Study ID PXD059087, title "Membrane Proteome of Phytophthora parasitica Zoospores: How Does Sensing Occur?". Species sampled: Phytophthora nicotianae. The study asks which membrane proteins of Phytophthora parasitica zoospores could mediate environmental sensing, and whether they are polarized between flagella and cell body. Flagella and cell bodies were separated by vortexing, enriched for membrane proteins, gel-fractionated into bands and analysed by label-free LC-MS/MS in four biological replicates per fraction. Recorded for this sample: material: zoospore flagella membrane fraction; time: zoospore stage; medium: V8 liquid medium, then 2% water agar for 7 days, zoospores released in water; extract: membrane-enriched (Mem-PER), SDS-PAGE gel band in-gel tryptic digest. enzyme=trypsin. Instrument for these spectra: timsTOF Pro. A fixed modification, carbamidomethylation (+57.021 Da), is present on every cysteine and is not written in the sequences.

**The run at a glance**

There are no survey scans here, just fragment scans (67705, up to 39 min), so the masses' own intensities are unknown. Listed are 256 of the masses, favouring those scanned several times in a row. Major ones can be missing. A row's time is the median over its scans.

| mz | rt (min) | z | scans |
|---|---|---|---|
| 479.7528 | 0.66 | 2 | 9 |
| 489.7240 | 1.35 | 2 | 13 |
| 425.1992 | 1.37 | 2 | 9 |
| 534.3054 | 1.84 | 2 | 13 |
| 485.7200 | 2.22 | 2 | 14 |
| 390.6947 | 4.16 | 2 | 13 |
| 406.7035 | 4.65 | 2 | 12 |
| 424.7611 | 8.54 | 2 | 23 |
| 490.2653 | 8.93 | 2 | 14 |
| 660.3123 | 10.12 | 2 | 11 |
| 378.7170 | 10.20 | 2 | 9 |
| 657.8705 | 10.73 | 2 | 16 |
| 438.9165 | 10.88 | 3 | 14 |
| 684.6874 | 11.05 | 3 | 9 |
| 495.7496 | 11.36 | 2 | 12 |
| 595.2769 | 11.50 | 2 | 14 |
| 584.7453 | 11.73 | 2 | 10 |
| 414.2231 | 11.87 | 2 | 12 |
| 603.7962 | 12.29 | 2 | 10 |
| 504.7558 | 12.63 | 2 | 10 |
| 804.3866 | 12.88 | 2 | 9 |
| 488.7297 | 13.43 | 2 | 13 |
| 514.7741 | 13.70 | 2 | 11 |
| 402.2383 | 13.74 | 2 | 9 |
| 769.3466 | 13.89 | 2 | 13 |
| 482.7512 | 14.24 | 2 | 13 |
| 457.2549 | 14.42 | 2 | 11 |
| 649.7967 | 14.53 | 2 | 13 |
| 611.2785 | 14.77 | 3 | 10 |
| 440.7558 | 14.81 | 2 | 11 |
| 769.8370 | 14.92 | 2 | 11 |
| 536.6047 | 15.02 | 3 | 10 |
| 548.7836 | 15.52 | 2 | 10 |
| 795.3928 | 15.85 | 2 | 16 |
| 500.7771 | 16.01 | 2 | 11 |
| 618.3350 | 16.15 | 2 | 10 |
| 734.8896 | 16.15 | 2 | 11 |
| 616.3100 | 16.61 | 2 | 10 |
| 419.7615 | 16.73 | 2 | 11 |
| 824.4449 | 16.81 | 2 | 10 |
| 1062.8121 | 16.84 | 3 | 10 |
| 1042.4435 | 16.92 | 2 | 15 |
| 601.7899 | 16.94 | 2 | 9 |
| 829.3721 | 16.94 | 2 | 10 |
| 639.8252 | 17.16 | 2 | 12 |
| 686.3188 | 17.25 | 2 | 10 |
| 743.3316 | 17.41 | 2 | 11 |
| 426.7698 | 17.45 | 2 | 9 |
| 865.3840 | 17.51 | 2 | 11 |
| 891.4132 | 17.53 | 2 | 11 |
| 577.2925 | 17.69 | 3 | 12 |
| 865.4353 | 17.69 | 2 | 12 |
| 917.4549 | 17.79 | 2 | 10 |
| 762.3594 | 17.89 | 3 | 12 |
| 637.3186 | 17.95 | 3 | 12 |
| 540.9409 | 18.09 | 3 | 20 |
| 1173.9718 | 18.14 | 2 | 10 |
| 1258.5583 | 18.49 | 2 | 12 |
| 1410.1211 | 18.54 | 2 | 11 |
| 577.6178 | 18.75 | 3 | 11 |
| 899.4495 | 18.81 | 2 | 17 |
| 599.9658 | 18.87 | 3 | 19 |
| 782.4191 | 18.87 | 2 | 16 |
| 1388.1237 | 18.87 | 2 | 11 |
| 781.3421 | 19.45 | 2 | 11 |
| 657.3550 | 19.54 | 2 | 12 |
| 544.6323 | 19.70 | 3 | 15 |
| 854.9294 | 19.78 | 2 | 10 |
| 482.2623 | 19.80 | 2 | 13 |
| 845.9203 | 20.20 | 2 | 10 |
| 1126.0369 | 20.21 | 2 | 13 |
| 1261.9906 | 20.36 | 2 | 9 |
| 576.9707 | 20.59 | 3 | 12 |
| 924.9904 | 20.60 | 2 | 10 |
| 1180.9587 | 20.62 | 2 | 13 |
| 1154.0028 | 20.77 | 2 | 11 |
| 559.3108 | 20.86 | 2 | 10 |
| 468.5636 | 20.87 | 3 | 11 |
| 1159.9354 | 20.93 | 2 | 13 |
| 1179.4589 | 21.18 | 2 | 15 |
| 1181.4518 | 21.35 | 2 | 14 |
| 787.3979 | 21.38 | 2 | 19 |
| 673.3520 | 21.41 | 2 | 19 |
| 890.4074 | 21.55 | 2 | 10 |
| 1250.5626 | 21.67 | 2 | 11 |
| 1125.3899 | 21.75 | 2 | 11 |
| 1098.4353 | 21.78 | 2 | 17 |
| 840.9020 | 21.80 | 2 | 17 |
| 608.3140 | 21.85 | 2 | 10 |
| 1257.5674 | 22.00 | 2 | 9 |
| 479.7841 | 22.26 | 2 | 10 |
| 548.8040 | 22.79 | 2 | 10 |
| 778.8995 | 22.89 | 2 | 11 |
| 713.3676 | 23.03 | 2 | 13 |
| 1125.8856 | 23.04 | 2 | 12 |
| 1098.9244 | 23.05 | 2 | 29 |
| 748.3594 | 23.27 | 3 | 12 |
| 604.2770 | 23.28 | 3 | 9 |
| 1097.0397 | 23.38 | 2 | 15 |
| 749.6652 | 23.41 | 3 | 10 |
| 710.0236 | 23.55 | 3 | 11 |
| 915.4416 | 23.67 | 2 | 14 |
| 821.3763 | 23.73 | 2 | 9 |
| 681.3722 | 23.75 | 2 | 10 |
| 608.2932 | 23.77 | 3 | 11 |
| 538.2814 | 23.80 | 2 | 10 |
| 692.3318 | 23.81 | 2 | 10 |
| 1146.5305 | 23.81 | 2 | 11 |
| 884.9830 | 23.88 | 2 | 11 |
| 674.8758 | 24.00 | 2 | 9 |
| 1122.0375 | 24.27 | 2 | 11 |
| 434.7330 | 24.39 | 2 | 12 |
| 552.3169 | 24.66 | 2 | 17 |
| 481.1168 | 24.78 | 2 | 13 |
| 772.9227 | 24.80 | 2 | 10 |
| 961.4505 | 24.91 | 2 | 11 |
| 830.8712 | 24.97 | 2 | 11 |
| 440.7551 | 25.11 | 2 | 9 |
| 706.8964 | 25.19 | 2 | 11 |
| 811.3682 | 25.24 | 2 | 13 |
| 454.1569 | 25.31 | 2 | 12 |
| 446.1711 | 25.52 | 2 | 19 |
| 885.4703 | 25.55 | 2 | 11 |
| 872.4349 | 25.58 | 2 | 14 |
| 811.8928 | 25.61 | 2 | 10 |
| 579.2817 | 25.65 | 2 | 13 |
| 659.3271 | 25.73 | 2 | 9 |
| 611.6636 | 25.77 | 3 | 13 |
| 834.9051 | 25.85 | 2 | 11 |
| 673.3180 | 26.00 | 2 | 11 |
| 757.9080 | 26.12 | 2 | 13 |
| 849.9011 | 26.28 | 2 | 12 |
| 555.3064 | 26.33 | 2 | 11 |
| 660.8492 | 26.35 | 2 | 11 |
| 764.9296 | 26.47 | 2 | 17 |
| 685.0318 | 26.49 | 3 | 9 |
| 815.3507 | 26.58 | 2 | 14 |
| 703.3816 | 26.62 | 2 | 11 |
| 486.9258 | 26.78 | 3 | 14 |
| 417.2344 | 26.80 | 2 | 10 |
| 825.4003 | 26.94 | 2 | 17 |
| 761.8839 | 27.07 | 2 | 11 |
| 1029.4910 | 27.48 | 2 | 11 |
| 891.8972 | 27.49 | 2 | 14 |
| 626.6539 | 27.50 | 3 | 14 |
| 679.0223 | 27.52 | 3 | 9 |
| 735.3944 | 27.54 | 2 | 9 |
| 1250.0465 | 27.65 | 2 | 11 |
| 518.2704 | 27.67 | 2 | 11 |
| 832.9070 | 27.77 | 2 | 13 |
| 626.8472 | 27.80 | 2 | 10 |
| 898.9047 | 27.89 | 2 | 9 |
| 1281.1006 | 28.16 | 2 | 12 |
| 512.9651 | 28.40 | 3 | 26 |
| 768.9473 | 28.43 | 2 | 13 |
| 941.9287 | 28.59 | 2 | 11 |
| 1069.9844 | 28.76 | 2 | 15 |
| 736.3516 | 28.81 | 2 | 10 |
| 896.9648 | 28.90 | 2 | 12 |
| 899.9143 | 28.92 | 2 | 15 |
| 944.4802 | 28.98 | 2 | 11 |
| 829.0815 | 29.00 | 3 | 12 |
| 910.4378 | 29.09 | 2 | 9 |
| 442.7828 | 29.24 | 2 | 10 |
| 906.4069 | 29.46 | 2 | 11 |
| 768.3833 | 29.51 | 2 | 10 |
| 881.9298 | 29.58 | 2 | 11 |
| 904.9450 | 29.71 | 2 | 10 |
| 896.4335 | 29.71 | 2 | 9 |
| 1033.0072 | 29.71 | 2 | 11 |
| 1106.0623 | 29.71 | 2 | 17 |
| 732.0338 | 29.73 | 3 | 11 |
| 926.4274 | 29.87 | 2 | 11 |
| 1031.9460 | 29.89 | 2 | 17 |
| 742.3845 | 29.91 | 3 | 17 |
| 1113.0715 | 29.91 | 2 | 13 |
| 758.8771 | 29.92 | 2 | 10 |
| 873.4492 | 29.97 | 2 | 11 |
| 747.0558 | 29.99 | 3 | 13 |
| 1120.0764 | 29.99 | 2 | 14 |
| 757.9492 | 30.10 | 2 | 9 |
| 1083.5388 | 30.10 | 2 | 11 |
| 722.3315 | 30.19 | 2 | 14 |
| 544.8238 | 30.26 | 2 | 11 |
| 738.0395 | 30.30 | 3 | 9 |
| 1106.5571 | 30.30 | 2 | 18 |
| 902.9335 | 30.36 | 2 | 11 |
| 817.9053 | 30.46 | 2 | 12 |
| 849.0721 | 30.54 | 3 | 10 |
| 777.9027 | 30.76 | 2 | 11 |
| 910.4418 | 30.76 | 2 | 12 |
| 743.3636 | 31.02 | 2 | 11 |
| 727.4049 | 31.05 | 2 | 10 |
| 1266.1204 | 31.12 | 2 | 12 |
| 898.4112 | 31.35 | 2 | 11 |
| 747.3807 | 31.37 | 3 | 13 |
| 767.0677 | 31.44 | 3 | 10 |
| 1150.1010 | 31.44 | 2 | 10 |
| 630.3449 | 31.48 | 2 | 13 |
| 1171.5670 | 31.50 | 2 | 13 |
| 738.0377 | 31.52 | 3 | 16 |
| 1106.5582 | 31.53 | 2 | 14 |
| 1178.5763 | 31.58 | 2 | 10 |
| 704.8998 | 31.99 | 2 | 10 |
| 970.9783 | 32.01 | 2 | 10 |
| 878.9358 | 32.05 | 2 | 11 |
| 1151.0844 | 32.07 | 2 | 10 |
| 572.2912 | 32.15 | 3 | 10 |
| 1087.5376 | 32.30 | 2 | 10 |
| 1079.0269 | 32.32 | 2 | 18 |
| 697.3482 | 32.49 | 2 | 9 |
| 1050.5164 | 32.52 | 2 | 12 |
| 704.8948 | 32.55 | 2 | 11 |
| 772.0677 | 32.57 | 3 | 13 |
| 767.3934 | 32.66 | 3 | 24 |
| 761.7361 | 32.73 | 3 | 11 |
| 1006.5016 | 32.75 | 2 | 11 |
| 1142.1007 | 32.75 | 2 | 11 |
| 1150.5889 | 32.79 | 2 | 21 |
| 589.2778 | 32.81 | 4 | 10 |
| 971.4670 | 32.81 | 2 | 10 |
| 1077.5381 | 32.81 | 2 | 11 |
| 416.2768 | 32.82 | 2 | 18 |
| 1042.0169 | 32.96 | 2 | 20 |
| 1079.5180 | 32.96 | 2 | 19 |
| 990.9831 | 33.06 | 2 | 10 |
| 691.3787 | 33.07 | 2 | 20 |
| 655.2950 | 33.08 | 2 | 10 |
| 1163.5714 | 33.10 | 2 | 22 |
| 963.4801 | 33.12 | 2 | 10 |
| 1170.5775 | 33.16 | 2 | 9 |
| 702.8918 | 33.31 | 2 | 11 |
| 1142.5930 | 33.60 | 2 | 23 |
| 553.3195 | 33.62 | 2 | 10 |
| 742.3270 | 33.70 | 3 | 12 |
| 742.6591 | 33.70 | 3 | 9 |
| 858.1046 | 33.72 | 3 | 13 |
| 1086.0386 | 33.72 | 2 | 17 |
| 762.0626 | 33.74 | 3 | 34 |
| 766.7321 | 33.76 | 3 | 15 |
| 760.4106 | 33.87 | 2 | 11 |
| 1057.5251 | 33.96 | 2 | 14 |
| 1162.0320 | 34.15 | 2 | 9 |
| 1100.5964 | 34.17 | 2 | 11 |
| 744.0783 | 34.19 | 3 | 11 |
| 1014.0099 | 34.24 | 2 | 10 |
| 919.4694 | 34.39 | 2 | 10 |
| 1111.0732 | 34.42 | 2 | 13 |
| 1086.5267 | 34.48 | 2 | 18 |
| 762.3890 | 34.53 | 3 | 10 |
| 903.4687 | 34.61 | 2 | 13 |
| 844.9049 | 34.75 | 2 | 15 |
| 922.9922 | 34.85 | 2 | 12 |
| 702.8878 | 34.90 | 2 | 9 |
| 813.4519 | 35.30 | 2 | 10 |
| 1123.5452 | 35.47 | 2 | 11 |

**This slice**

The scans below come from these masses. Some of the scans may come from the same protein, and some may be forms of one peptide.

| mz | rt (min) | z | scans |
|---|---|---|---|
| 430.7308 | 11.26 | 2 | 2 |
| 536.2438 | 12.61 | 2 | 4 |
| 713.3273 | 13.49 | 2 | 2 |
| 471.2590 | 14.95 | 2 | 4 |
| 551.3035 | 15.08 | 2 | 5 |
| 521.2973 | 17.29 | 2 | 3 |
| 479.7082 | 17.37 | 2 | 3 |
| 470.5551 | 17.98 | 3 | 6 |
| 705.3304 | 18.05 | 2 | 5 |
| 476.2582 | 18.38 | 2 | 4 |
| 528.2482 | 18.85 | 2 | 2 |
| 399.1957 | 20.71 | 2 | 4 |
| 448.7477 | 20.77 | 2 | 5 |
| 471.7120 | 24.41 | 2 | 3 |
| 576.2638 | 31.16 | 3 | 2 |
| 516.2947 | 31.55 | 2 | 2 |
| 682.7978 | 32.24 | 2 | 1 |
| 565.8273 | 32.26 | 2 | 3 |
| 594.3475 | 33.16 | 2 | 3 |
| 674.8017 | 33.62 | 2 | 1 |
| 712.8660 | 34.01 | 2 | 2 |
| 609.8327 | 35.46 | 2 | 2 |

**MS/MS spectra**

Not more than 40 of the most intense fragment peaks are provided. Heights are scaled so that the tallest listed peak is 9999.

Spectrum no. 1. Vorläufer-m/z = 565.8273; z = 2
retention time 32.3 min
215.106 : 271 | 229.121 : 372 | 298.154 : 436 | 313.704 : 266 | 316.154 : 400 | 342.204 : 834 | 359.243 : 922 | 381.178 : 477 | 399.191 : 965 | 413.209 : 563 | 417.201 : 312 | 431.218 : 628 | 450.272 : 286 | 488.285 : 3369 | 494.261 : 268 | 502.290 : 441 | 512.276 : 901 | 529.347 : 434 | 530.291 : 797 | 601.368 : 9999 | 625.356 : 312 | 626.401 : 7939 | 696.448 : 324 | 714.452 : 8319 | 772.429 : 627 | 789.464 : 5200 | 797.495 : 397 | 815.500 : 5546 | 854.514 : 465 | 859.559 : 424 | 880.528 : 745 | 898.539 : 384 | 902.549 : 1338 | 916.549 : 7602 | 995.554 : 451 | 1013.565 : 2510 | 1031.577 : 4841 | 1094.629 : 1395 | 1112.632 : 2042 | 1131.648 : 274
Best hit: VDTTLLEALR (prob. 99%)
Peak annotations: 359.243 = y3, 488.285 = y4, 601.368 = y5, 714.452 = y6, 815.500 = y7, 916.549 = y8, 1031.577 = y9, 215.106 = b2, 316.154 = b3, 417.201 = b4, 530.291 = b5, 696.448 = y6-H2O, 797.495 = y7-H2O, 898.539 = y8-H2O, 450.272 = y8-NH3++, 1013.565 = y9-H2O, 399.191 = b4-H2O, 512.276 = b5-H2O, 625.356 = b6-H2O, 502.290 = a5, 431.218 = internal DTTL

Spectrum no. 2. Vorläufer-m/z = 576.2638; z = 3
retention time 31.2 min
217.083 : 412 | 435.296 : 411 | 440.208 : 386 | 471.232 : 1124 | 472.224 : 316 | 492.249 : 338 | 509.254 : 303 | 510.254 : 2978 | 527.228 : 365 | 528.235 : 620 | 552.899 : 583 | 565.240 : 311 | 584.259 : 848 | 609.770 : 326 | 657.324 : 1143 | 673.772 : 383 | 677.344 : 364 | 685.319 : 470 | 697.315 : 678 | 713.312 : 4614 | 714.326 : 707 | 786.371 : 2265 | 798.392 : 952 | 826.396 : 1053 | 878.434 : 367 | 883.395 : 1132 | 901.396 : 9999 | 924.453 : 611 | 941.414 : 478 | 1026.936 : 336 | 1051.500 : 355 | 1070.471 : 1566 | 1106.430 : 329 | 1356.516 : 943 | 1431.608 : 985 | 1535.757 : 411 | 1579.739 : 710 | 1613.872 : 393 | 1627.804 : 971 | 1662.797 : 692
Best hit: M[Oxidation]IHEWIDEFEAYK (prob. 99%)
Peak annotations: 510.254 = y4, 657.324 = y5, 786.371 = y6, 901.396 = y7, 1579.739 = y12, 527.228 = b4, 713.312 = b5, 826.396 = b6, 941.414 = b7, 1070.471 = b8, 492.249 = y4-H2O, 883.395 = y7-H2O, 798.392 = a6

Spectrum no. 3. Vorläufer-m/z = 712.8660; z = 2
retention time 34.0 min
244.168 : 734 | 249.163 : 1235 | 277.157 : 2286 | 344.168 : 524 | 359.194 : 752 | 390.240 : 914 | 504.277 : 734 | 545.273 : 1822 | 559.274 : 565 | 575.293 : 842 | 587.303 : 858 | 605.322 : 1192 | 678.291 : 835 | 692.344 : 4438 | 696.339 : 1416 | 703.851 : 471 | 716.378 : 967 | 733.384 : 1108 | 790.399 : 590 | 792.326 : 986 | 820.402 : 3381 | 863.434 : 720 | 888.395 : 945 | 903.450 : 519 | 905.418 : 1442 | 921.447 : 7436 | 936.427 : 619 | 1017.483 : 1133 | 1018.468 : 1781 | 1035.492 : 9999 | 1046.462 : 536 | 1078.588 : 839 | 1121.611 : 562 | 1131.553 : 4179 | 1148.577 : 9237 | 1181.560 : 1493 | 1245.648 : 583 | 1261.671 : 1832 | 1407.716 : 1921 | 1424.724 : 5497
Best hit: YLLNTQFWDPK (prob. 99%)
Peak annotations: 244.168 = y2, 359.194 = y3, 545.273 = y4, 692.344 = y5, 820.402 = y6, 921.447 = y7, 1035.492 = y8, 1148.577 = y9, 1261.671 = y10, 277.157 = b2, 390.240 = b3, 504.277 = b4, 605.322 = b5, 733.384 = b6, 1181.560 = b9, 903.450 = y7-H2O, 1017.483 = y8-H2O, 1018.468 = y8-NH3, 1131.553 = y9-NH3, 863.434 = b7-NH3, 249.163 = a2, 703.851 = p-H2O++, 1424.724 = p

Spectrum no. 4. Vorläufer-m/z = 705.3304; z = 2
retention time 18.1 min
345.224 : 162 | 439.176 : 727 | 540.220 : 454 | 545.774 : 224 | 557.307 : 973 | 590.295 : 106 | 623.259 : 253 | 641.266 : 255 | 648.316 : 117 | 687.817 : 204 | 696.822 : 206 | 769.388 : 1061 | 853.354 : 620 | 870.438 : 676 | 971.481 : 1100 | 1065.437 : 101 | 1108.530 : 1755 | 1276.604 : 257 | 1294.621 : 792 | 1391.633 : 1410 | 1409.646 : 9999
Best hit: DWHTTPDPDGIR (prob. 99%)
Peak annotations: 345.224 = y3, 557.307 = y5, 769.388 = y7, 870.438 = y8, 971.481 = y9, 1108.530 = y10, 1294.621 = y11, 439.176 = b3, 540.220 = b4, 641.266 = b5, 853.354 = b7, 1065.437 = b9, 545.774 = y10-H2O++, 1276.604 = y11-H2O, 623.259 = b5-H2O, 696.822 = p-NH3++, 1409.646 = p

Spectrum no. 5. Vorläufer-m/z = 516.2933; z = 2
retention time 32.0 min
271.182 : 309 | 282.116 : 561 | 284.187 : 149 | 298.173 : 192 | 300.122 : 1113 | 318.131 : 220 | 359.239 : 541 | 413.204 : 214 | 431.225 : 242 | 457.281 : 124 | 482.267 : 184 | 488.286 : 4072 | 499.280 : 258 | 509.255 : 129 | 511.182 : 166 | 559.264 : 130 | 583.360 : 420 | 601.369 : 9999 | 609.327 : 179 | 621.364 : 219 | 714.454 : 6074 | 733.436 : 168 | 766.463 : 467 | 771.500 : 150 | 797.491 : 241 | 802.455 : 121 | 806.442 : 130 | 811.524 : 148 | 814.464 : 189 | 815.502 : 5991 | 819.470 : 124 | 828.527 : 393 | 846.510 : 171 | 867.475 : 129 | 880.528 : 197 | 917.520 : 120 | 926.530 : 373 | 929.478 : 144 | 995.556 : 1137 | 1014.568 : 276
Relative to scan 1, this peptide measures about 99.07 Da lighter. Recurring here: scan 1's y3, y4, y5, y6 and y7. Moved by the same mass: scan 1's b4 to 318.131 (b3 here).
Best hit: DTTLLEALR (prob. 99%)
Peak annotations: 359.239 = y3, 488.286 = y4, 601.369 = y5, 714.454 = y6, 815.502 = y7, 318.131 = b3, 583.360 = y5-H2O, 797.491 = y7-H2O, 300.122 = b3-H2O, 413.204 = b4-H2O

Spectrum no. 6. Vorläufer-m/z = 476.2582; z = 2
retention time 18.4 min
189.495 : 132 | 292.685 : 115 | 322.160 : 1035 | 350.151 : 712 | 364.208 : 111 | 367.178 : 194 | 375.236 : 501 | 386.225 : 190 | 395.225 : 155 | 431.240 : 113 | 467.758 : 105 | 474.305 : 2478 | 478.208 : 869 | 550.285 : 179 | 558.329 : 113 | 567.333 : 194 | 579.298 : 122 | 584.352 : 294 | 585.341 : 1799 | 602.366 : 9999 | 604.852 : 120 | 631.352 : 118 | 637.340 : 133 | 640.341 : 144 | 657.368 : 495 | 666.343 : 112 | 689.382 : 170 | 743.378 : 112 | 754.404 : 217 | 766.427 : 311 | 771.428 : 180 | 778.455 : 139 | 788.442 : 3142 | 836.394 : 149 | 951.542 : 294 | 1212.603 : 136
Best hit: YWQVVTR (prob. 99%)
Peak annotations: 375.236 = y3, 474.305 = y4, 602.366 = y5, 788.442 = y6, 350.151 = b2, 478.208 = b3, 584.352 = y5-H2O, 585.341 = y5-NH3

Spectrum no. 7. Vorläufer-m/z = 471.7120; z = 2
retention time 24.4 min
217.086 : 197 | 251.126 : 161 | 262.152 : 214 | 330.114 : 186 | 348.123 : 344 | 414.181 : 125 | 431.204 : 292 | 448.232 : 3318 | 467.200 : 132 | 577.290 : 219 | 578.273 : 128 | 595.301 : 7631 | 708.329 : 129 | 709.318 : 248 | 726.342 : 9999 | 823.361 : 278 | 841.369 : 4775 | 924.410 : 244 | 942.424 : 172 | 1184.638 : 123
Best hit: TDMFWSR (prob. 99%)
Peak annotations: 262.152 = y2, 448.232 = y3, 595.301 = y4, 726.342 = y5, 841.369 = y6, 348.123 = b3, 431.204 = y3-NH3, 577.290 = y4-H2O, 578.273 = y4-NH3, 708.329 = y5-H2O, 709.318 = y5-NH3, 823.361 = y6-H2O, 330.114 = b3-H2O, 942.424 = p

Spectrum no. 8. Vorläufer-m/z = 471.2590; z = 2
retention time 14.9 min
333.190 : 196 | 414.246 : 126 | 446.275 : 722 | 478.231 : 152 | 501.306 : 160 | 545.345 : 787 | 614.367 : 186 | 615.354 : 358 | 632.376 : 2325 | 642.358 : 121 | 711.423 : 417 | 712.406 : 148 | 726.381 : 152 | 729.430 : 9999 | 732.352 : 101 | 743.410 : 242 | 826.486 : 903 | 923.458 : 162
Best hit: DPPSVISAR (prob. 99%)
Peak annotations: 333.190 = y3, 446.275 = y4, 545.345 = y5, 632.376 = y6, 729.430 = y7, 826.486 = y8, 614.367 = y6-H2O, 615.354 = y6-NH3, 711.423 = y7-H2O, 712.406 = y7-NH3, 478.231 = b5-H2O

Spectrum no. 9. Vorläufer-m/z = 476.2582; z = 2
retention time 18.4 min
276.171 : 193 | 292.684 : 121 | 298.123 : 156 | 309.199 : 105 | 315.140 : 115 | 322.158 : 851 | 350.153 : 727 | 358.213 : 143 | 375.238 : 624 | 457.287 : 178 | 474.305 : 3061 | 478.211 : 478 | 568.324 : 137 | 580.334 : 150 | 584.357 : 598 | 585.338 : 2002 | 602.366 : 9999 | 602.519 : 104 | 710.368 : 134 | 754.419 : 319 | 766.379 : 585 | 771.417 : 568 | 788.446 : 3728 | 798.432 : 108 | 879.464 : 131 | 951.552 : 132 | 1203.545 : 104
The same precursor as scan 6 and at about the same time. Shared peaks include that scan's b2, b3, y3, y4, y5 and y6.
Best hit: YWQVVTR (prob. 99%)
Peak annotations: 276.171 = y2, 375.238 = y3, 474.305 = y4, 602.366 = y5, 788.446 = y6, 350.153 = b2, 478.211 = b3, 358.213 = y3-NH3, 584.357 = y5-H2O, 585.338 = y5-NH3, 292.684 = y5-H2O++, 771.417 = y6-NH3, 322.158 = a2

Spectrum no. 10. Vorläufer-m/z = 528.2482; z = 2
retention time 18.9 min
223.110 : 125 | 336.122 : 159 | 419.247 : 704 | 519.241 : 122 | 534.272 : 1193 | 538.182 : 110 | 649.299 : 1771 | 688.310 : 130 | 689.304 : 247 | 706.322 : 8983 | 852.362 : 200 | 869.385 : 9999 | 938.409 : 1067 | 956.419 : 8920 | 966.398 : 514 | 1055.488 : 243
Best hit: VSYGDDMLR (prob. 99%)
Peak annotations: 419.247 = y3, 534.272 = y4, 649.299 = y5, 706.322 = y6, 869.385 = y7, 956.419 = y8, 688.310 = y6-H2O, 852.362 = y7-NH3, 938.409 = y8-H2O, 519.241 = p-H2O++, 1055.488 = p, 336.122 = internal YGD

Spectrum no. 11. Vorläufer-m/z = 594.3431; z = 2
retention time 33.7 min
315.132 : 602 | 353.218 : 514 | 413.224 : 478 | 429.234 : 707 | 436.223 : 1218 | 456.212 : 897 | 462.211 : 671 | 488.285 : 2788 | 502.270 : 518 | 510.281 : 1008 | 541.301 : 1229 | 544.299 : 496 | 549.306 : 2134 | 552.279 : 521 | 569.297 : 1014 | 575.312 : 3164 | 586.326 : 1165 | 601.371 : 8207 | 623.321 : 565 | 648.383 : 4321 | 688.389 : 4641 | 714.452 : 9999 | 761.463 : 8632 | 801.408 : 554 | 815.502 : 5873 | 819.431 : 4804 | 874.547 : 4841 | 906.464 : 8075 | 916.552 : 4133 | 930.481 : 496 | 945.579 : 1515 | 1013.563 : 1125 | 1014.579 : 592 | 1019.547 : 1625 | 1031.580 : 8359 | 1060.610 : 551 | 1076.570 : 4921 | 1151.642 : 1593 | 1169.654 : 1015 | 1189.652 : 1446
Relative to scan 1, the neutral mass is about 57.03 Da heavier. Shared peaks include scan 1's y4, y5, y6, y7, y8 and y9.
Best hit: GVDTTLLEALR (prob. 90%)
Peak annotations: 488.285 = y4, 601.371 = y5, 714.452 = y6, 815.502 = y7, 916.552 = y8, 1031.580 = y9, 1013.563 = b10, 456.212 = b5-H2O, 569.297 = b6-H2O

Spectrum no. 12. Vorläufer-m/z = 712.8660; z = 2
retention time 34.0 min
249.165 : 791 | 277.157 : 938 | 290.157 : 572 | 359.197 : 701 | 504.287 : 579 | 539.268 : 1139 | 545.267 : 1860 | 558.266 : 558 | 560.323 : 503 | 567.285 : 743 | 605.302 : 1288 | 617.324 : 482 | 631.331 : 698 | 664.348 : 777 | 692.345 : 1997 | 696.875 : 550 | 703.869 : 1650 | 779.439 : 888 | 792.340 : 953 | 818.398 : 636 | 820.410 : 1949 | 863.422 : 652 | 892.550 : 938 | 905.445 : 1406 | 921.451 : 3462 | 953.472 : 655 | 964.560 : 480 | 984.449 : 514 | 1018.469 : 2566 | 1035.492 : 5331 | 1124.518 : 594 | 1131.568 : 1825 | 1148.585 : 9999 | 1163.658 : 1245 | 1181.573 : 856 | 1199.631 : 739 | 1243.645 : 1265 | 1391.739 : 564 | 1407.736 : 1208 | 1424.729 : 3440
The same precursor as scan 3 and at about the same time. Recurring here: that scan's b9, y3, y4, y5, y6, y7, y8 and y9.
Best hit: YLLNTQFWDPK (prob. 99%)
Peak annotations: 359.197 = y3, 545.267 = y4, 692.345 = y5, 820.410 = y6, 921.451 = y7, 1035.492 = y8, 1148.585 = y9, 631.331 = y10++, 277.157 = b2, 504.287 = b4, 1181.573 = b9, 1018.469 = y8-NH3, 1131.568 = y9-NH3, 1243.645 = y10-H2O, 863.422 = b7-NH3, 249.165 = a2, 703.869 = p-H2O++, 1424.729 = p

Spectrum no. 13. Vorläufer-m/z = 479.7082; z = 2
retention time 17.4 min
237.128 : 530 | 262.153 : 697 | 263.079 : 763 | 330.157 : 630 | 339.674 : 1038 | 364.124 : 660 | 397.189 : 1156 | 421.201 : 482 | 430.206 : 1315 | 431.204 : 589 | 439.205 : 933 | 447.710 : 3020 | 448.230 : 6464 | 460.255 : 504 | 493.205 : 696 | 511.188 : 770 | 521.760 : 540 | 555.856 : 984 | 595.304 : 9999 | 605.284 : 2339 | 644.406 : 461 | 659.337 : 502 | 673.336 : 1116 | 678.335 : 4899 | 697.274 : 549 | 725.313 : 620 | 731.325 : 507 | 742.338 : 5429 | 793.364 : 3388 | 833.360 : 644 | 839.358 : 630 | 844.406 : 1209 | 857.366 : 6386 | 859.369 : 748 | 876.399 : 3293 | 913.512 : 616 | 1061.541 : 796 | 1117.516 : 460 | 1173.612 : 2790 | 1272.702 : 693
Against scan 7, this peptide measures about 15.99 Da heavier. The peaks in common include scan 7's y2, y3 and y4. Shifted by that mass: scan 7's b3 to 364.124, y5 to 742.338, y6 to 857.366.
Best hit: TDM[Oxidation]FWSR (prob. 99%)
Peak annotations: 262.153 = y2, 448.230 = y3, 595.304 = y4, 742.338 = y5, 857.366 = y6, 364.124 = b3, 511.188 = b4, 697.274 = b5, 431.204 = y3-NH3, 725.313 = y5-NH3, 793.364 = y6-CH4SO, 839.358 = y6-H2O, 447.710 = p-CH4SO++

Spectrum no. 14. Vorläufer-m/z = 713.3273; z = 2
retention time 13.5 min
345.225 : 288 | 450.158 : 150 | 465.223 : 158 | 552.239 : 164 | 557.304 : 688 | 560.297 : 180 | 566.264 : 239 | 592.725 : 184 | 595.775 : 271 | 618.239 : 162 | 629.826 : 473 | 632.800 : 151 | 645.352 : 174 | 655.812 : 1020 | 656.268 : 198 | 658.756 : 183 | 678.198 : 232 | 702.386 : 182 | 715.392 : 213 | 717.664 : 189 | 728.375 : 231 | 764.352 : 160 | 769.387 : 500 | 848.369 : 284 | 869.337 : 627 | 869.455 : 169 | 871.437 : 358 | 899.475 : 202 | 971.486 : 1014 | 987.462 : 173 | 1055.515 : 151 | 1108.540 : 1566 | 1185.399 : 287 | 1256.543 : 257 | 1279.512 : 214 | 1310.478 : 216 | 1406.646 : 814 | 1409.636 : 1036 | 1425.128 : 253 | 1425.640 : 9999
Against scan 4, this peptide measures about 15.99 Da heavier. Recurring here: scan 4's y3, y5, y7, y9 and y10. Shifted by that mass: that scan's b7 to 869.337.
Best hit: DW[Oxidation]HTTPDPDGIR (prob. 75%); another sequence or form (prob. 25%)
Peak annotations: 345.225 = y3, 557.304 = y5, 769.387 = y7, 971.486 = y9, 1108.540 = y10, 655.812 = y11++, 869.337 = b7, 1425.640 = p

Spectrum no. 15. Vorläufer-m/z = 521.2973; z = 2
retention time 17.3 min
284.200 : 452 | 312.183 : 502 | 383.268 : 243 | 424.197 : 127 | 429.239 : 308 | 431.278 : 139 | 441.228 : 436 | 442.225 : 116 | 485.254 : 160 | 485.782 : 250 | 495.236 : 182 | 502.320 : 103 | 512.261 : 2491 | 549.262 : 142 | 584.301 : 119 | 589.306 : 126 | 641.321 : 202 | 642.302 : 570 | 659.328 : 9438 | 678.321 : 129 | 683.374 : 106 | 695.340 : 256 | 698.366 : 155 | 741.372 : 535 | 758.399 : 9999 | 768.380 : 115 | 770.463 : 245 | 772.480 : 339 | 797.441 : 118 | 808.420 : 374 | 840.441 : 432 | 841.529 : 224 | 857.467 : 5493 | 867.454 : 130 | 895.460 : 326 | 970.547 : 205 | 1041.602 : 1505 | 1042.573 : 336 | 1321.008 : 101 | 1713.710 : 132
Best hit: ALVVFAEHR (prob. 99%)
Peak annotations: 312.183 = y2, 441.228 = y3, 512.261 = y4, 659.328 = y5, 758.399 = y6, 857.467 = y7, 429.239 = y7++, 970.547 = y8, 485.782 = y8++, 284.200 = b3, 383.268 = b4, 424.197 = y3-NH3, 495.236 = y4-NH3, 641.321 = y5-H2O, 642.302 = y5-NH3, 741.372 = y6-NH3, 840.441 = y7-NH3

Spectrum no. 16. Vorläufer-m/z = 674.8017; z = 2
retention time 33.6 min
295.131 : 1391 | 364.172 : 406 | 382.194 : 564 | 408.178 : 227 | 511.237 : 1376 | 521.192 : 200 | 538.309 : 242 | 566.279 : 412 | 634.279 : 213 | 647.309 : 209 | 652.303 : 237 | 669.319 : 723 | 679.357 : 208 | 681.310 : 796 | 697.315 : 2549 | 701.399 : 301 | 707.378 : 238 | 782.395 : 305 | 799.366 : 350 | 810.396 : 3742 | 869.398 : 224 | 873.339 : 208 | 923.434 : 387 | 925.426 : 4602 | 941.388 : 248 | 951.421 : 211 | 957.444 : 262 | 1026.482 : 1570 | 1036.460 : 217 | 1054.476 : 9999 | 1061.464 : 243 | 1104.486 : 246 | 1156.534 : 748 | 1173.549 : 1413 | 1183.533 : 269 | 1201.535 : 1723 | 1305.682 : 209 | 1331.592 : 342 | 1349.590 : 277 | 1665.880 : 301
Best hit: MIHEWIDEFE (prob. 99%)
Peak annotations: 295.131 = y2, 1104.486 = y8, 382.194 = b3, 511.237 = b4, 697.315 = b5, 810.396 = b6, 925.426 = b7, 1054.476 = b8, 1201.535 = b9, 521.192 = y4-H2O, 634.279 = y5-H2O, 1036.460 = b8-H2O, 1183.533 = b9-H2O, 669.319 = a5, 1026.482 = a8, 1173.549 = a9, 566.279 = internal IHEW

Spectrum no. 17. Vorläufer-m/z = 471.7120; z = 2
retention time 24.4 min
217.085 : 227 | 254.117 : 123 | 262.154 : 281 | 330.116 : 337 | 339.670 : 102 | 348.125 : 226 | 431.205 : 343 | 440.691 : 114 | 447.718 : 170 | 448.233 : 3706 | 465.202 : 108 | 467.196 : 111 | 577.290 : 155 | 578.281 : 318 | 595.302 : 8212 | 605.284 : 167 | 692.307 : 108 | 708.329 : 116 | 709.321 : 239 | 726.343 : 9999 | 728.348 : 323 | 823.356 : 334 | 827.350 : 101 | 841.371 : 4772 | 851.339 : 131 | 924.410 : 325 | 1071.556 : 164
The same precursor as scan 7 and at about the same time. The peaks in common include that scan's b3, y2, y3, y4, y5 and y6.
Best hit: TDMFWSR (prob. 99%)
Peak annotations: 262.154 = y2, 448.233 = y3, 595.302 = y4, 726.343 = y5, 841.371 = y6, 217.085 = b2, 348.125 = b3, 431.205 = y3-NH3, 577.290 = y4-H2O, 578.281 = y4-NH3, 708.329 = y5-H2O, 709.321 = y5-NH3, 823.356 = y6-H2O, 330.116 = b3-H2O, 465.202 = internal MFW

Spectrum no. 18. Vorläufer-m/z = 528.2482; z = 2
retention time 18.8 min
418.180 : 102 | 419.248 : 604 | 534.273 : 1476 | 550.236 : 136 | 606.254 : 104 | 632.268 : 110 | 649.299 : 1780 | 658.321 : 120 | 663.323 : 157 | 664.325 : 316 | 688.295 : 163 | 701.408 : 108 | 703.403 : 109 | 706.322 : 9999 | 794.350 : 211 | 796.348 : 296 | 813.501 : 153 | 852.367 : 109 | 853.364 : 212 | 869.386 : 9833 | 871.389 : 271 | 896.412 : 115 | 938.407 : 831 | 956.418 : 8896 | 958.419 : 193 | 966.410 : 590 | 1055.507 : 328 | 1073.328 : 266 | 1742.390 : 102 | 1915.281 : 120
Same precursor as scan 10 and at about the same time. The peaks in common include scan 10's y3, y4, y5, y6, y7 and y8.
Best hit: VSYGDDMLR (prob. 99%)
Peak annotations: 419.248 = y3, 534.273 = y4, 649.299 = y5, 706.322 = y6, 869.386 = y7, 956.418 = y8, 632.268 = y5-NH3, 852.367 = y7-NH3, 938.407 = y8-H2O

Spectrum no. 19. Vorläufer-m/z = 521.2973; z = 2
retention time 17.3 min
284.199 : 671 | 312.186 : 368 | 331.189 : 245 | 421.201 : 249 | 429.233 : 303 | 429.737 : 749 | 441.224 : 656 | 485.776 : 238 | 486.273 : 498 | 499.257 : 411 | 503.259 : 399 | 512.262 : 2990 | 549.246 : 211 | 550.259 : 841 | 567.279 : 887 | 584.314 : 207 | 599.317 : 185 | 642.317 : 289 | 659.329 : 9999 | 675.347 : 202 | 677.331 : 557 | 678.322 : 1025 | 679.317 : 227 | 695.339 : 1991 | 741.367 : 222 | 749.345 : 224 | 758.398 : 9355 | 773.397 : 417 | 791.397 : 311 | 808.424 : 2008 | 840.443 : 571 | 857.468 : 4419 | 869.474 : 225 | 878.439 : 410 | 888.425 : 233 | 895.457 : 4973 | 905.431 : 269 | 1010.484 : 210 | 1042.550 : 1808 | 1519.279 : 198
The same precursor as scan 15 and at about the same time. Recurring here: that scan's b3, y3, y4, y5, y6, y7, y7++ and y8++.
Best hit: ALVVFAEHR (prob. 99%)
Peak annotations: 441.224 = y3, 512.262 = y4, 659.329 = y5, 758.398 = y6, 857.468 = y7, 429.233 = y7++, 485.776 = y8++, 284.199 = b3, 741.367 = y6-NH3, 840.443 = y7-NH3
Probably mixed in: FSLQQEYK [z=2] - 567.279 = y4, 695.339 = y5, 808.424 = y6, 895.457 = y7

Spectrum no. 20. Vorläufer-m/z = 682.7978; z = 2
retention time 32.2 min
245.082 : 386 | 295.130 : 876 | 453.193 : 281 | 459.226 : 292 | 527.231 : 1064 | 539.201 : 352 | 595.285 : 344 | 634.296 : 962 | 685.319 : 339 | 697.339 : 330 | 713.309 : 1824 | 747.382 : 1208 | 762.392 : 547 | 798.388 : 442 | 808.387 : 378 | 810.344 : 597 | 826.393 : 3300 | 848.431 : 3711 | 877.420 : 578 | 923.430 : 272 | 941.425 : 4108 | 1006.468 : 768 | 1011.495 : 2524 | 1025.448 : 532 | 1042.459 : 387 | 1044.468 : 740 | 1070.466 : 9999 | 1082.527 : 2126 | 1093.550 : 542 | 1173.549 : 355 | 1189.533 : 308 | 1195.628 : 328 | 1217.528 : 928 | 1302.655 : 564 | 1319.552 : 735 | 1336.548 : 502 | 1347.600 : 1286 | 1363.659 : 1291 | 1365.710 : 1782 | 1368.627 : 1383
Relative to scan 16, this peptide measures about 15.99 Da heavier. The peaks in common include scan 16's y2. Shifted by that mass: scan 16's b4 to 527.231, b5 to 713.309, b6 to 826.393, b7 to 941.425, b8 to 1070.466.
Best hit: M[Oxidation]IHEWIDEFE (prob. 85%); MIH[Oxidation]EWIDEFE (prob. 10%)
The doubt is over which residue is modified.
Peak annotations for the leading candidate: 295.130 = y2, 539.201 = y4, 527.231 = b4, 713.309 = b5, 826.393 = b6, 941.425 = b7, 1070.466 = b8, 1217.528 = b9, 762.392 = b6-CH4SO, 808.387 = b6-H2O, 877.420 = b7-CH4SO, 1006.468 = b8-CH4SO, 685.319 = a5, 1189.533 = a9, 453.193 = internal HEW

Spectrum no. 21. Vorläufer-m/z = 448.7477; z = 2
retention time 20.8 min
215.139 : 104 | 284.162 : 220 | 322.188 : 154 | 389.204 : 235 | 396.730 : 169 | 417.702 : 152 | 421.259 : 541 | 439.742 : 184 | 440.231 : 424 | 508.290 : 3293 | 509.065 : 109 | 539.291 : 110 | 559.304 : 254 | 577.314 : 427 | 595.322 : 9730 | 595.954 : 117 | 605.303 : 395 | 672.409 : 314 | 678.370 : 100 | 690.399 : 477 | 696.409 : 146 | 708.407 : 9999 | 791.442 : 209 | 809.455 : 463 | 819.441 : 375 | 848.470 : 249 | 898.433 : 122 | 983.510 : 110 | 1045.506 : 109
Best hit: STLSSVFR (prob. 99%)
Peak annotations: 322.188 = y2, 421.259 = y3, 508.290 = y4, 595.322 = y5, 708.407 = y6, 809.455 = y7, 389.204 = b4, 577.314 = y5-H2O, 690.399 = y6-H2O, 791.442 = y7-H2O, 284.162 = b3-H2O, 439.742 = p-H2O++, 440.231 = p-NH3++, 215.139 = internal TL

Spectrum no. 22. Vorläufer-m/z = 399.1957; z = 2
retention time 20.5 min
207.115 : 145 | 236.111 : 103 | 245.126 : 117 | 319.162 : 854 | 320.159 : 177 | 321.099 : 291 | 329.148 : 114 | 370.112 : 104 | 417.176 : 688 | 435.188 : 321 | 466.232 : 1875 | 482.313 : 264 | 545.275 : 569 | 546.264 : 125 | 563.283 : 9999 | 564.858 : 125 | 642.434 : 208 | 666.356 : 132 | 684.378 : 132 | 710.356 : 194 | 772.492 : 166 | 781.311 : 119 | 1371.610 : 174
Best hit: SFPFGDK (prob. 99%)
Peak annotations: 319.162 = y3, 466.232 = y4, 563.283 = y5, 710.356 = y6, 545.275 = y5-H2O, 546.264 = y5-NH3, 207.115 = a2, 245.126 = internal FP, 417.176 = internal PFGD

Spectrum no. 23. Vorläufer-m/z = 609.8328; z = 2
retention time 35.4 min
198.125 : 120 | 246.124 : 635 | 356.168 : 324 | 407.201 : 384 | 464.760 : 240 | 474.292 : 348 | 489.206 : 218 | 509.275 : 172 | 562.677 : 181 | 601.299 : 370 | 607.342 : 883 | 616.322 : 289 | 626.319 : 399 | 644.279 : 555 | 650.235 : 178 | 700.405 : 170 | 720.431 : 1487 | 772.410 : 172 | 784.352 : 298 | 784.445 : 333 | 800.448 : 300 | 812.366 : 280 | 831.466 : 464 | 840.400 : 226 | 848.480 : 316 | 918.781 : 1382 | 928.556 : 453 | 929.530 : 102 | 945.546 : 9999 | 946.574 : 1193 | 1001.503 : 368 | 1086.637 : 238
Best hit: SWPQIFELAK (prob. 99%)
Peak annotations: 607.342 = y5, 720.431 = y6, 848.480 = y7, 945.546 = y8, 1001.503 = b8, 831.466 = y7-NH3, 464.760 = y8-NH3++, 246.124 = a2

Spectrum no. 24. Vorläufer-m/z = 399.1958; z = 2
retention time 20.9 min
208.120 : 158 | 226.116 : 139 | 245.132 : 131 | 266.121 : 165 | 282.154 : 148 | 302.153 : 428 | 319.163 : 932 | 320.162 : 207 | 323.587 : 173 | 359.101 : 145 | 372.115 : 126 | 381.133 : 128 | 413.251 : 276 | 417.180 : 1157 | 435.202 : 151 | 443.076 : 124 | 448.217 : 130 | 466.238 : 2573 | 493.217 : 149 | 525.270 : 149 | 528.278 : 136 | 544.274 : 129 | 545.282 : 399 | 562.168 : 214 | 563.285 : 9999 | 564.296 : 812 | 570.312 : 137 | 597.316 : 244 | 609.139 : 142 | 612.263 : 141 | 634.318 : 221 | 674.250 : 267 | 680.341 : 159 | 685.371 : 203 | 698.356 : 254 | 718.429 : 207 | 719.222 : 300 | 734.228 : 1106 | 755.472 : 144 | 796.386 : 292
Same precursor as scan 22 and at about the same time. Shared peaks include that scan's y3, y4 and y5.
Best hit: SFPFGDK (prob. 75%); another sequence or form (prob. 25%)
Peak annotations: 319.163 = y3, 466.238 = y4, 563.285 = y5, 448.217 = y4-H2O, 545.282 = y5-H2O, 417.180 = internal PFGD

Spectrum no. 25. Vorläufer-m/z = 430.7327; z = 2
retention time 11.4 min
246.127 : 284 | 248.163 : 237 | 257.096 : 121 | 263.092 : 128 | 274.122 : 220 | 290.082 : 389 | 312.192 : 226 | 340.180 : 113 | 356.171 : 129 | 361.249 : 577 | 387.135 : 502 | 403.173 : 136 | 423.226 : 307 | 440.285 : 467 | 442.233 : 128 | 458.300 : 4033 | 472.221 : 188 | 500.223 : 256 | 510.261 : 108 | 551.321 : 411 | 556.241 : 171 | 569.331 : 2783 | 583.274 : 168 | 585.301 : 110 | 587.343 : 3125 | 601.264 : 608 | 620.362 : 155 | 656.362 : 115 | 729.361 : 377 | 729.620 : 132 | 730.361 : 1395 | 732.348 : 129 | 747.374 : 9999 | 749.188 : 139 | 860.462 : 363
Best hit: LCEPLTK (prob. 99%)
Peak annotations: 248.163 = y2, 361.249 = y3, 458.300 = y4, 587.343 = y5, 747.374 = y6, 274.122 = b2, 403.173 = b3, 500.223 = b4, 440.285 = y4-H2O, 569.331 = y5-H2O, 729.361 = y6-H2O, 730.361 = y6-NH3, 246.127 = a2, 860.462 = p, 290.082 = internal CE, 312.192 = internal PLT, 387.135 = internal CEP

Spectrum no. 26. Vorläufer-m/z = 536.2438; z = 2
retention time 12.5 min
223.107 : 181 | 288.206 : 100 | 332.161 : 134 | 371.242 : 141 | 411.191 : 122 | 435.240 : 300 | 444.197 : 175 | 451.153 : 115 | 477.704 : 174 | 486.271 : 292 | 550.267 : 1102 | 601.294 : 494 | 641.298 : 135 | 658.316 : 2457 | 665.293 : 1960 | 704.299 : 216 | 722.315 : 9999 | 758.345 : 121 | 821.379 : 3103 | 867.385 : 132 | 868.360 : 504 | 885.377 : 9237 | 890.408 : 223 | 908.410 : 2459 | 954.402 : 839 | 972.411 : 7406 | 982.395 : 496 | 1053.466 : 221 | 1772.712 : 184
Compared with scan 10, the neutral mass is about 15.99 Da heavier. Shifted by that mass: that scan's y3 to 435.240, y4 to 550.267, y5 to 665.293, y6 to 722.315, y7 to 885.377.
Best hit: VSYGDDM[Oxidation]LR (prob. 99%)
Peak annotations: 288.206 = y2, 435.240 = y3, 550.267 = y4, 665.293 = y5, 722.315 = y6, 885.377 = y7, 972.411 = y8, 371.242 = y3-CH4SO, 486.271 = y4-CH4SO, 601.294 = y5-CH4SO, 658.316 = y6-CH4SO, 704.299 = y6-H2O, 821.379 = y7-CH4SO, 868.360 = y7-NH3, 908.410 = y8-CH4SO, 954.402 = y8-H2O, 477.704 = y8-H2O++, 332.161 = b3-H2O

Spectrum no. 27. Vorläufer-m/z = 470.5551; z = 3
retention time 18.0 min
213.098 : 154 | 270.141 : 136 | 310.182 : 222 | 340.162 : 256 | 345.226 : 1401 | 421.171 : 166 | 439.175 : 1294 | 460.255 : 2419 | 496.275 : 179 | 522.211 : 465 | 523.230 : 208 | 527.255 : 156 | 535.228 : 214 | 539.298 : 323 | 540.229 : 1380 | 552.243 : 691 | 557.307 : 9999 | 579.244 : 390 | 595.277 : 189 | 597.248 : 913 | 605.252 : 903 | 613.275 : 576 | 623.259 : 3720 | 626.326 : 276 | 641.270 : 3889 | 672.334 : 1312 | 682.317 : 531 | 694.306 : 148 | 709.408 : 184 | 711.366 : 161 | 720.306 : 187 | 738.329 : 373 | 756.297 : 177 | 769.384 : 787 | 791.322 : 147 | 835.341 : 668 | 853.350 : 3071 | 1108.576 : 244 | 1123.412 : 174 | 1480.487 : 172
Same neutral mass as scan 4, at another charge and at about the same time. The peaks in common include scan 4's b3, b4, b5, b7, y3, y5 and y7.
Best hit: DWHTTPDPDGIR (prob. 99%)
Peak annotations: 345.226 = y3, 460.255 = y4, 557.307 = y5, 672.334 = y6, 769.384 = y7, 439.175 = b3, 540.229 = b4, 641.270 = b5, 738.329 = b6, 853.350 = b7, 539.298 = y5-H2O, 522.211 = b4-H2O, 623.259 = b5-H2O, 720.306 = b6-H2O, 835.341 = b7-H2O, 613.275 = a5, 340.162 = internal HTT, 595.277 = internal PDPDGI

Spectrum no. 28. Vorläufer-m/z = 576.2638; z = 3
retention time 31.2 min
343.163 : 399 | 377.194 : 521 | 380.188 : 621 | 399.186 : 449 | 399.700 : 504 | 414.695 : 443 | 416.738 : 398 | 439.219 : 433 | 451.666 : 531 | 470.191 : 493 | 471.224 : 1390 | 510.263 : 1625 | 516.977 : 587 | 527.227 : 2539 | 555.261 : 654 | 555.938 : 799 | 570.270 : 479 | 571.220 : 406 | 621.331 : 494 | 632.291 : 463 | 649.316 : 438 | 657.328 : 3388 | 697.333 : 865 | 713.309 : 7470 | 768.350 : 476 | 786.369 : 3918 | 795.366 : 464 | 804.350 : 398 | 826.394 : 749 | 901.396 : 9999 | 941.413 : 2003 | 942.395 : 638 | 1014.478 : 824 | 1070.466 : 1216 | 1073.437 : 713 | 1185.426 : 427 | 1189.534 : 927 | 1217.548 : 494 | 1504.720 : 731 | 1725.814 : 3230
The same precursor as scan 2 and at about the same time. Recurring here: that scan's b5, b6, b7, b8, y4, y5, y6 and y7.
Best hit: M[Oxidation]IHEWIDEFEAYK (prob. 98%)
Peak annotations: 510.263 = y4, 657.328 = y5, 786.369 = y6, 901.396 = y7, 1014.478 = y8, 527.227 = b4, 713.309 = b5, 826.394 = b6, 941.413 = b7, 1070.466 = b8, 1217.548 = b9, 768.350 = y6-H2O, 1189.534 = a9, 570.270 = p-H2O+++

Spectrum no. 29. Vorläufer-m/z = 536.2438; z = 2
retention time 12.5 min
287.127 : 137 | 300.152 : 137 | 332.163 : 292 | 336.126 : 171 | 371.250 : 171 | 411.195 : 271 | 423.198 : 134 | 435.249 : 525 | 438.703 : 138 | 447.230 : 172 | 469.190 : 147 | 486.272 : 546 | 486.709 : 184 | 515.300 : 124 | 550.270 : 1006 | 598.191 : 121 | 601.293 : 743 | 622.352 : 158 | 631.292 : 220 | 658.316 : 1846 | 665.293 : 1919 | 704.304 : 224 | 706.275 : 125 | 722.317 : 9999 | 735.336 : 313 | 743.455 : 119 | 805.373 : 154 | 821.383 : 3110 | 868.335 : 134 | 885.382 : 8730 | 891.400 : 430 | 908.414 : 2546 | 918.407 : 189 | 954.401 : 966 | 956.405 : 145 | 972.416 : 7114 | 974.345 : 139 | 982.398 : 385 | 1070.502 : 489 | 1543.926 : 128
The same precursor as scan 26 and at about the same time. The peaks in common include that scan's y3, y4, y5, y6, y7 and y8.
Best hit: VSYGDDM[Oxidation]LR (prob. 99%)
Peak annotations: 435.249 = y3, 550.270 = y4, 665.293 = y5, 722.317 = y6, 885.382 = y7, 972.416 = y8, 486.709 = y8++, 486.272 = y4-CH4SO, 601.293 = y5-CH4SO, 658.316 = y6-CH4SO, 704.304 = y6-H2O, 821.383 = y7-CH4SO, 908.414 = y8-CH4SO, 954.401 = y8-H2O, 332.163 = b3-H2O

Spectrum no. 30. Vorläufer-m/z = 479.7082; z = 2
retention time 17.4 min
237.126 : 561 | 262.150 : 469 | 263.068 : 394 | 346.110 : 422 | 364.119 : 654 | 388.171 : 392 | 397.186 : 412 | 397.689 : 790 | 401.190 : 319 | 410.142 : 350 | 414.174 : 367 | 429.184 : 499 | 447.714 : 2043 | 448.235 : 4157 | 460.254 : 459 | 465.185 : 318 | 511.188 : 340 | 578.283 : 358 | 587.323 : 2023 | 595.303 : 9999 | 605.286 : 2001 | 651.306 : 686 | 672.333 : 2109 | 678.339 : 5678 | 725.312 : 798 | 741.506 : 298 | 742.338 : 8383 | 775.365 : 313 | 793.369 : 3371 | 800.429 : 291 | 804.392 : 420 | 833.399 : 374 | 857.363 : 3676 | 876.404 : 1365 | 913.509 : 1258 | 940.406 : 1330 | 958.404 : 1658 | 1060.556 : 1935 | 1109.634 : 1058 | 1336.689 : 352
The same precursor as scan 13 and at about the same time. Shared peaks include that scan's b3, b4, y2, y3, y4, y5 and y6.
Best hit: TDM[Oxidation]FWSR (prob. 99%)
Peak annotations: 262.150 = y2, 448.235 = y3, 595.303 = y4, 742.338 = y5, 857.363 = y6, 429.184 = y6++, 364.119 = b3, 511.188 = b4, 578.283 = y4-NH3, 678.339 = y5-CH4SO, 725.312 = y5-NH3, 793.369 = y6-CH4SO, 397.186 = y6-CH4SO++, 346.110 = b3-H2O, 447.714 = p-CH4SO++, 410.142 = internal DM[Oxidation]F

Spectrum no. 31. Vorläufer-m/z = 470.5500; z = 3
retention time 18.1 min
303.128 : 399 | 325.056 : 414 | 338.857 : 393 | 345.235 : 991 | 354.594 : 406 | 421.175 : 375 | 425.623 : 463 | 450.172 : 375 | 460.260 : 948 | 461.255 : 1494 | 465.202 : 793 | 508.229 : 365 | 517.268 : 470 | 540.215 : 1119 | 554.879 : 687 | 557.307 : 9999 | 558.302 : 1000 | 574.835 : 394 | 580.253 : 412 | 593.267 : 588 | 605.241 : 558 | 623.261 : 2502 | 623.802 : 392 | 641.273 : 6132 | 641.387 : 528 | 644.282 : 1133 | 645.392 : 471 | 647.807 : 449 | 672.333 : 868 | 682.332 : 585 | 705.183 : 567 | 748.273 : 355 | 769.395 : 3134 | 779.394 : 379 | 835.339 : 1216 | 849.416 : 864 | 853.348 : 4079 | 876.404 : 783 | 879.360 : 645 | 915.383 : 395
Same precursor as scan 27 and at about the same time. The peaks in common include that scan's b5, b7, y4, y5, y6 and y7.
Best hit: DWHTTPDPDGIR (prob. 90%)
Peak annotations: 460.260 = y4, 557.307 = y5, 672.333 = y6, 769.395 = y7, 647.807 = y11++, 540.215 = b4, 641.273 = b5, 853.348 = b7, 623.261 = b5-H2O, 835.339 = b7-H2O

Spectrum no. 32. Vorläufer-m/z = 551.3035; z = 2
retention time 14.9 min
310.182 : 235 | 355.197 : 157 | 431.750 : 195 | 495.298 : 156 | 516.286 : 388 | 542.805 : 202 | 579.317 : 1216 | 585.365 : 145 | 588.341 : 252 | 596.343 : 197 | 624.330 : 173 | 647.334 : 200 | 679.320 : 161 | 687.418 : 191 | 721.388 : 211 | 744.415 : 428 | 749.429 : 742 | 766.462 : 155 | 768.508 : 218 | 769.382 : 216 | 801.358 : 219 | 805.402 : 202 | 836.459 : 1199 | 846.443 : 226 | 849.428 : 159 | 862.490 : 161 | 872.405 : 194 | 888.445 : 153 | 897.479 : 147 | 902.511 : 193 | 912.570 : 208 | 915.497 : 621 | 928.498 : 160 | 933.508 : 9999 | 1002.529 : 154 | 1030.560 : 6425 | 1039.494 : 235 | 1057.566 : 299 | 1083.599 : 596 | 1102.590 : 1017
Best hit: APPSGLPATYK (prob. 99%)
Peak annotations: 310.182 = y2, 579.317 = y5, 749.429 = y7, 836.459 = y8, 933.508 = y9, 1030.560 = y10, 915.497 = y9-H2O

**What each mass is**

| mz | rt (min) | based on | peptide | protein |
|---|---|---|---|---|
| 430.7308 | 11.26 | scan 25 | LCEPLTK | Lysosomal Pro-X carboxypeptidase (W2MU20) |
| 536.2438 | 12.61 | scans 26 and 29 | VSYGDDM[Oxidation]LR | Lysosomal Pro-X carboxypeptidase (W2MU20) |
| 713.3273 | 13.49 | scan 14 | DW[Oxidation]HTTPDPDGIR (uncertain) | Lysosomal Pro-X carboxypeptidase (W2MU20), if the peptide is right |
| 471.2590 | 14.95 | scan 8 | DPPSVISAR | Lysosomal Pro-X carboxypeptidase (W2MU20) |
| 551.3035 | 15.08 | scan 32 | APPSGLPATYK | Lysosomal Pro-X carboxypeptidase (W2MU20) |
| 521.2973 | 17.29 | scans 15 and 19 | ALVVFAEHR | Lysosomal Pro-X carboxypeptidase (W2MU20) |
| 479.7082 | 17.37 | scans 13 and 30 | TDM[Oxidation]FWSR | Lysosomal Pro-X carboxypeptidase (W2MU20) |
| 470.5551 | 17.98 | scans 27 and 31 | DWHTTPDPDGIR | Lysosomal Pro-X carboxypeptidase (W2MU20) |
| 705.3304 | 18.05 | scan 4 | DWHTTPDPDGIR | Lysosomal Pro-X carboxypeptidase (W2MU20) |
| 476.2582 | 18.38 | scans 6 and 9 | YWQVVTR | Lysosomal Pro-X carboxypeptidase (W2MU20) |
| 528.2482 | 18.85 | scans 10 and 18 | VSYGDDMLR | Lysosomal Pro-X carboxypeptidase (W2MU20) |
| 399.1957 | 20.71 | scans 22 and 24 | SFPFGDK | Lysosomal Pro-X carboxypeptidase (W2MU20) |
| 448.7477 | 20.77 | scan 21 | STLSSVFR | Lysosomal Pro-X carboxypeptidase (W2MU20) |
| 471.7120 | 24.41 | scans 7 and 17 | TDMFWSR | Lysosomal Pro-X carboxypeptidase (W2MU20) |
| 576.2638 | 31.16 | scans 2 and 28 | M[Oxidation]IHEWIDEFEAYK | Lysosomal Pro-X carboxypeptidase (W2MU20) |
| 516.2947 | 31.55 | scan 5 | DTTLLEALR | Lysosomal Pro-X carboxypeptidase (W2MU20) |
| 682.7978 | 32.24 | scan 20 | M[Oxidation]IHEWIDEFE (site uncertain) | Lysosomal Pro-X carboxypeptidase (W2MU20) |
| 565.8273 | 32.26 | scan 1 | VDTTLLEALR | Lysosomal Pro-X carboxypeptidase (W2MU20) |
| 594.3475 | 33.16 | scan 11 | GVDTTLLEALR | Lysosomal Pro-X carboxypeptidase (W2MU20) |
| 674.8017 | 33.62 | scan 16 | MIHEWIDEFE | Lysosomal Pro-X carboxypeptidase (W2MU20) |
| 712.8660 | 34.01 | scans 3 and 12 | YLLNTQFWDPK | Lysosomal Pro-X carboxypeptidase (W2MU20) |
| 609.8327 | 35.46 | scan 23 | SWPQIFELAK | Lysosomal Pro-X carboxypeptidase (W2MU20) |

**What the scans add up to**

- Scans 1, 2, 3, 4, 5, 6, 7, 8, 9, 10, 11, 12, 13, 15, 16, 17, 18, 19, 20, 21, 22, 23, 25, 26, 27, 28, 29, 30, 31 and 32: 17 peptides of Lysosomal Pro-X carboxypeptidase (L914_14024, W2MU20). These scans cover residues 136-146, 149-159, 194-202, 207-213, 295-301, 320-329, 335-349, 411-421, 470-476, 490-510, 560-568 and 574-586 of its 586 residues. Scans 14 and 24 may belong here too.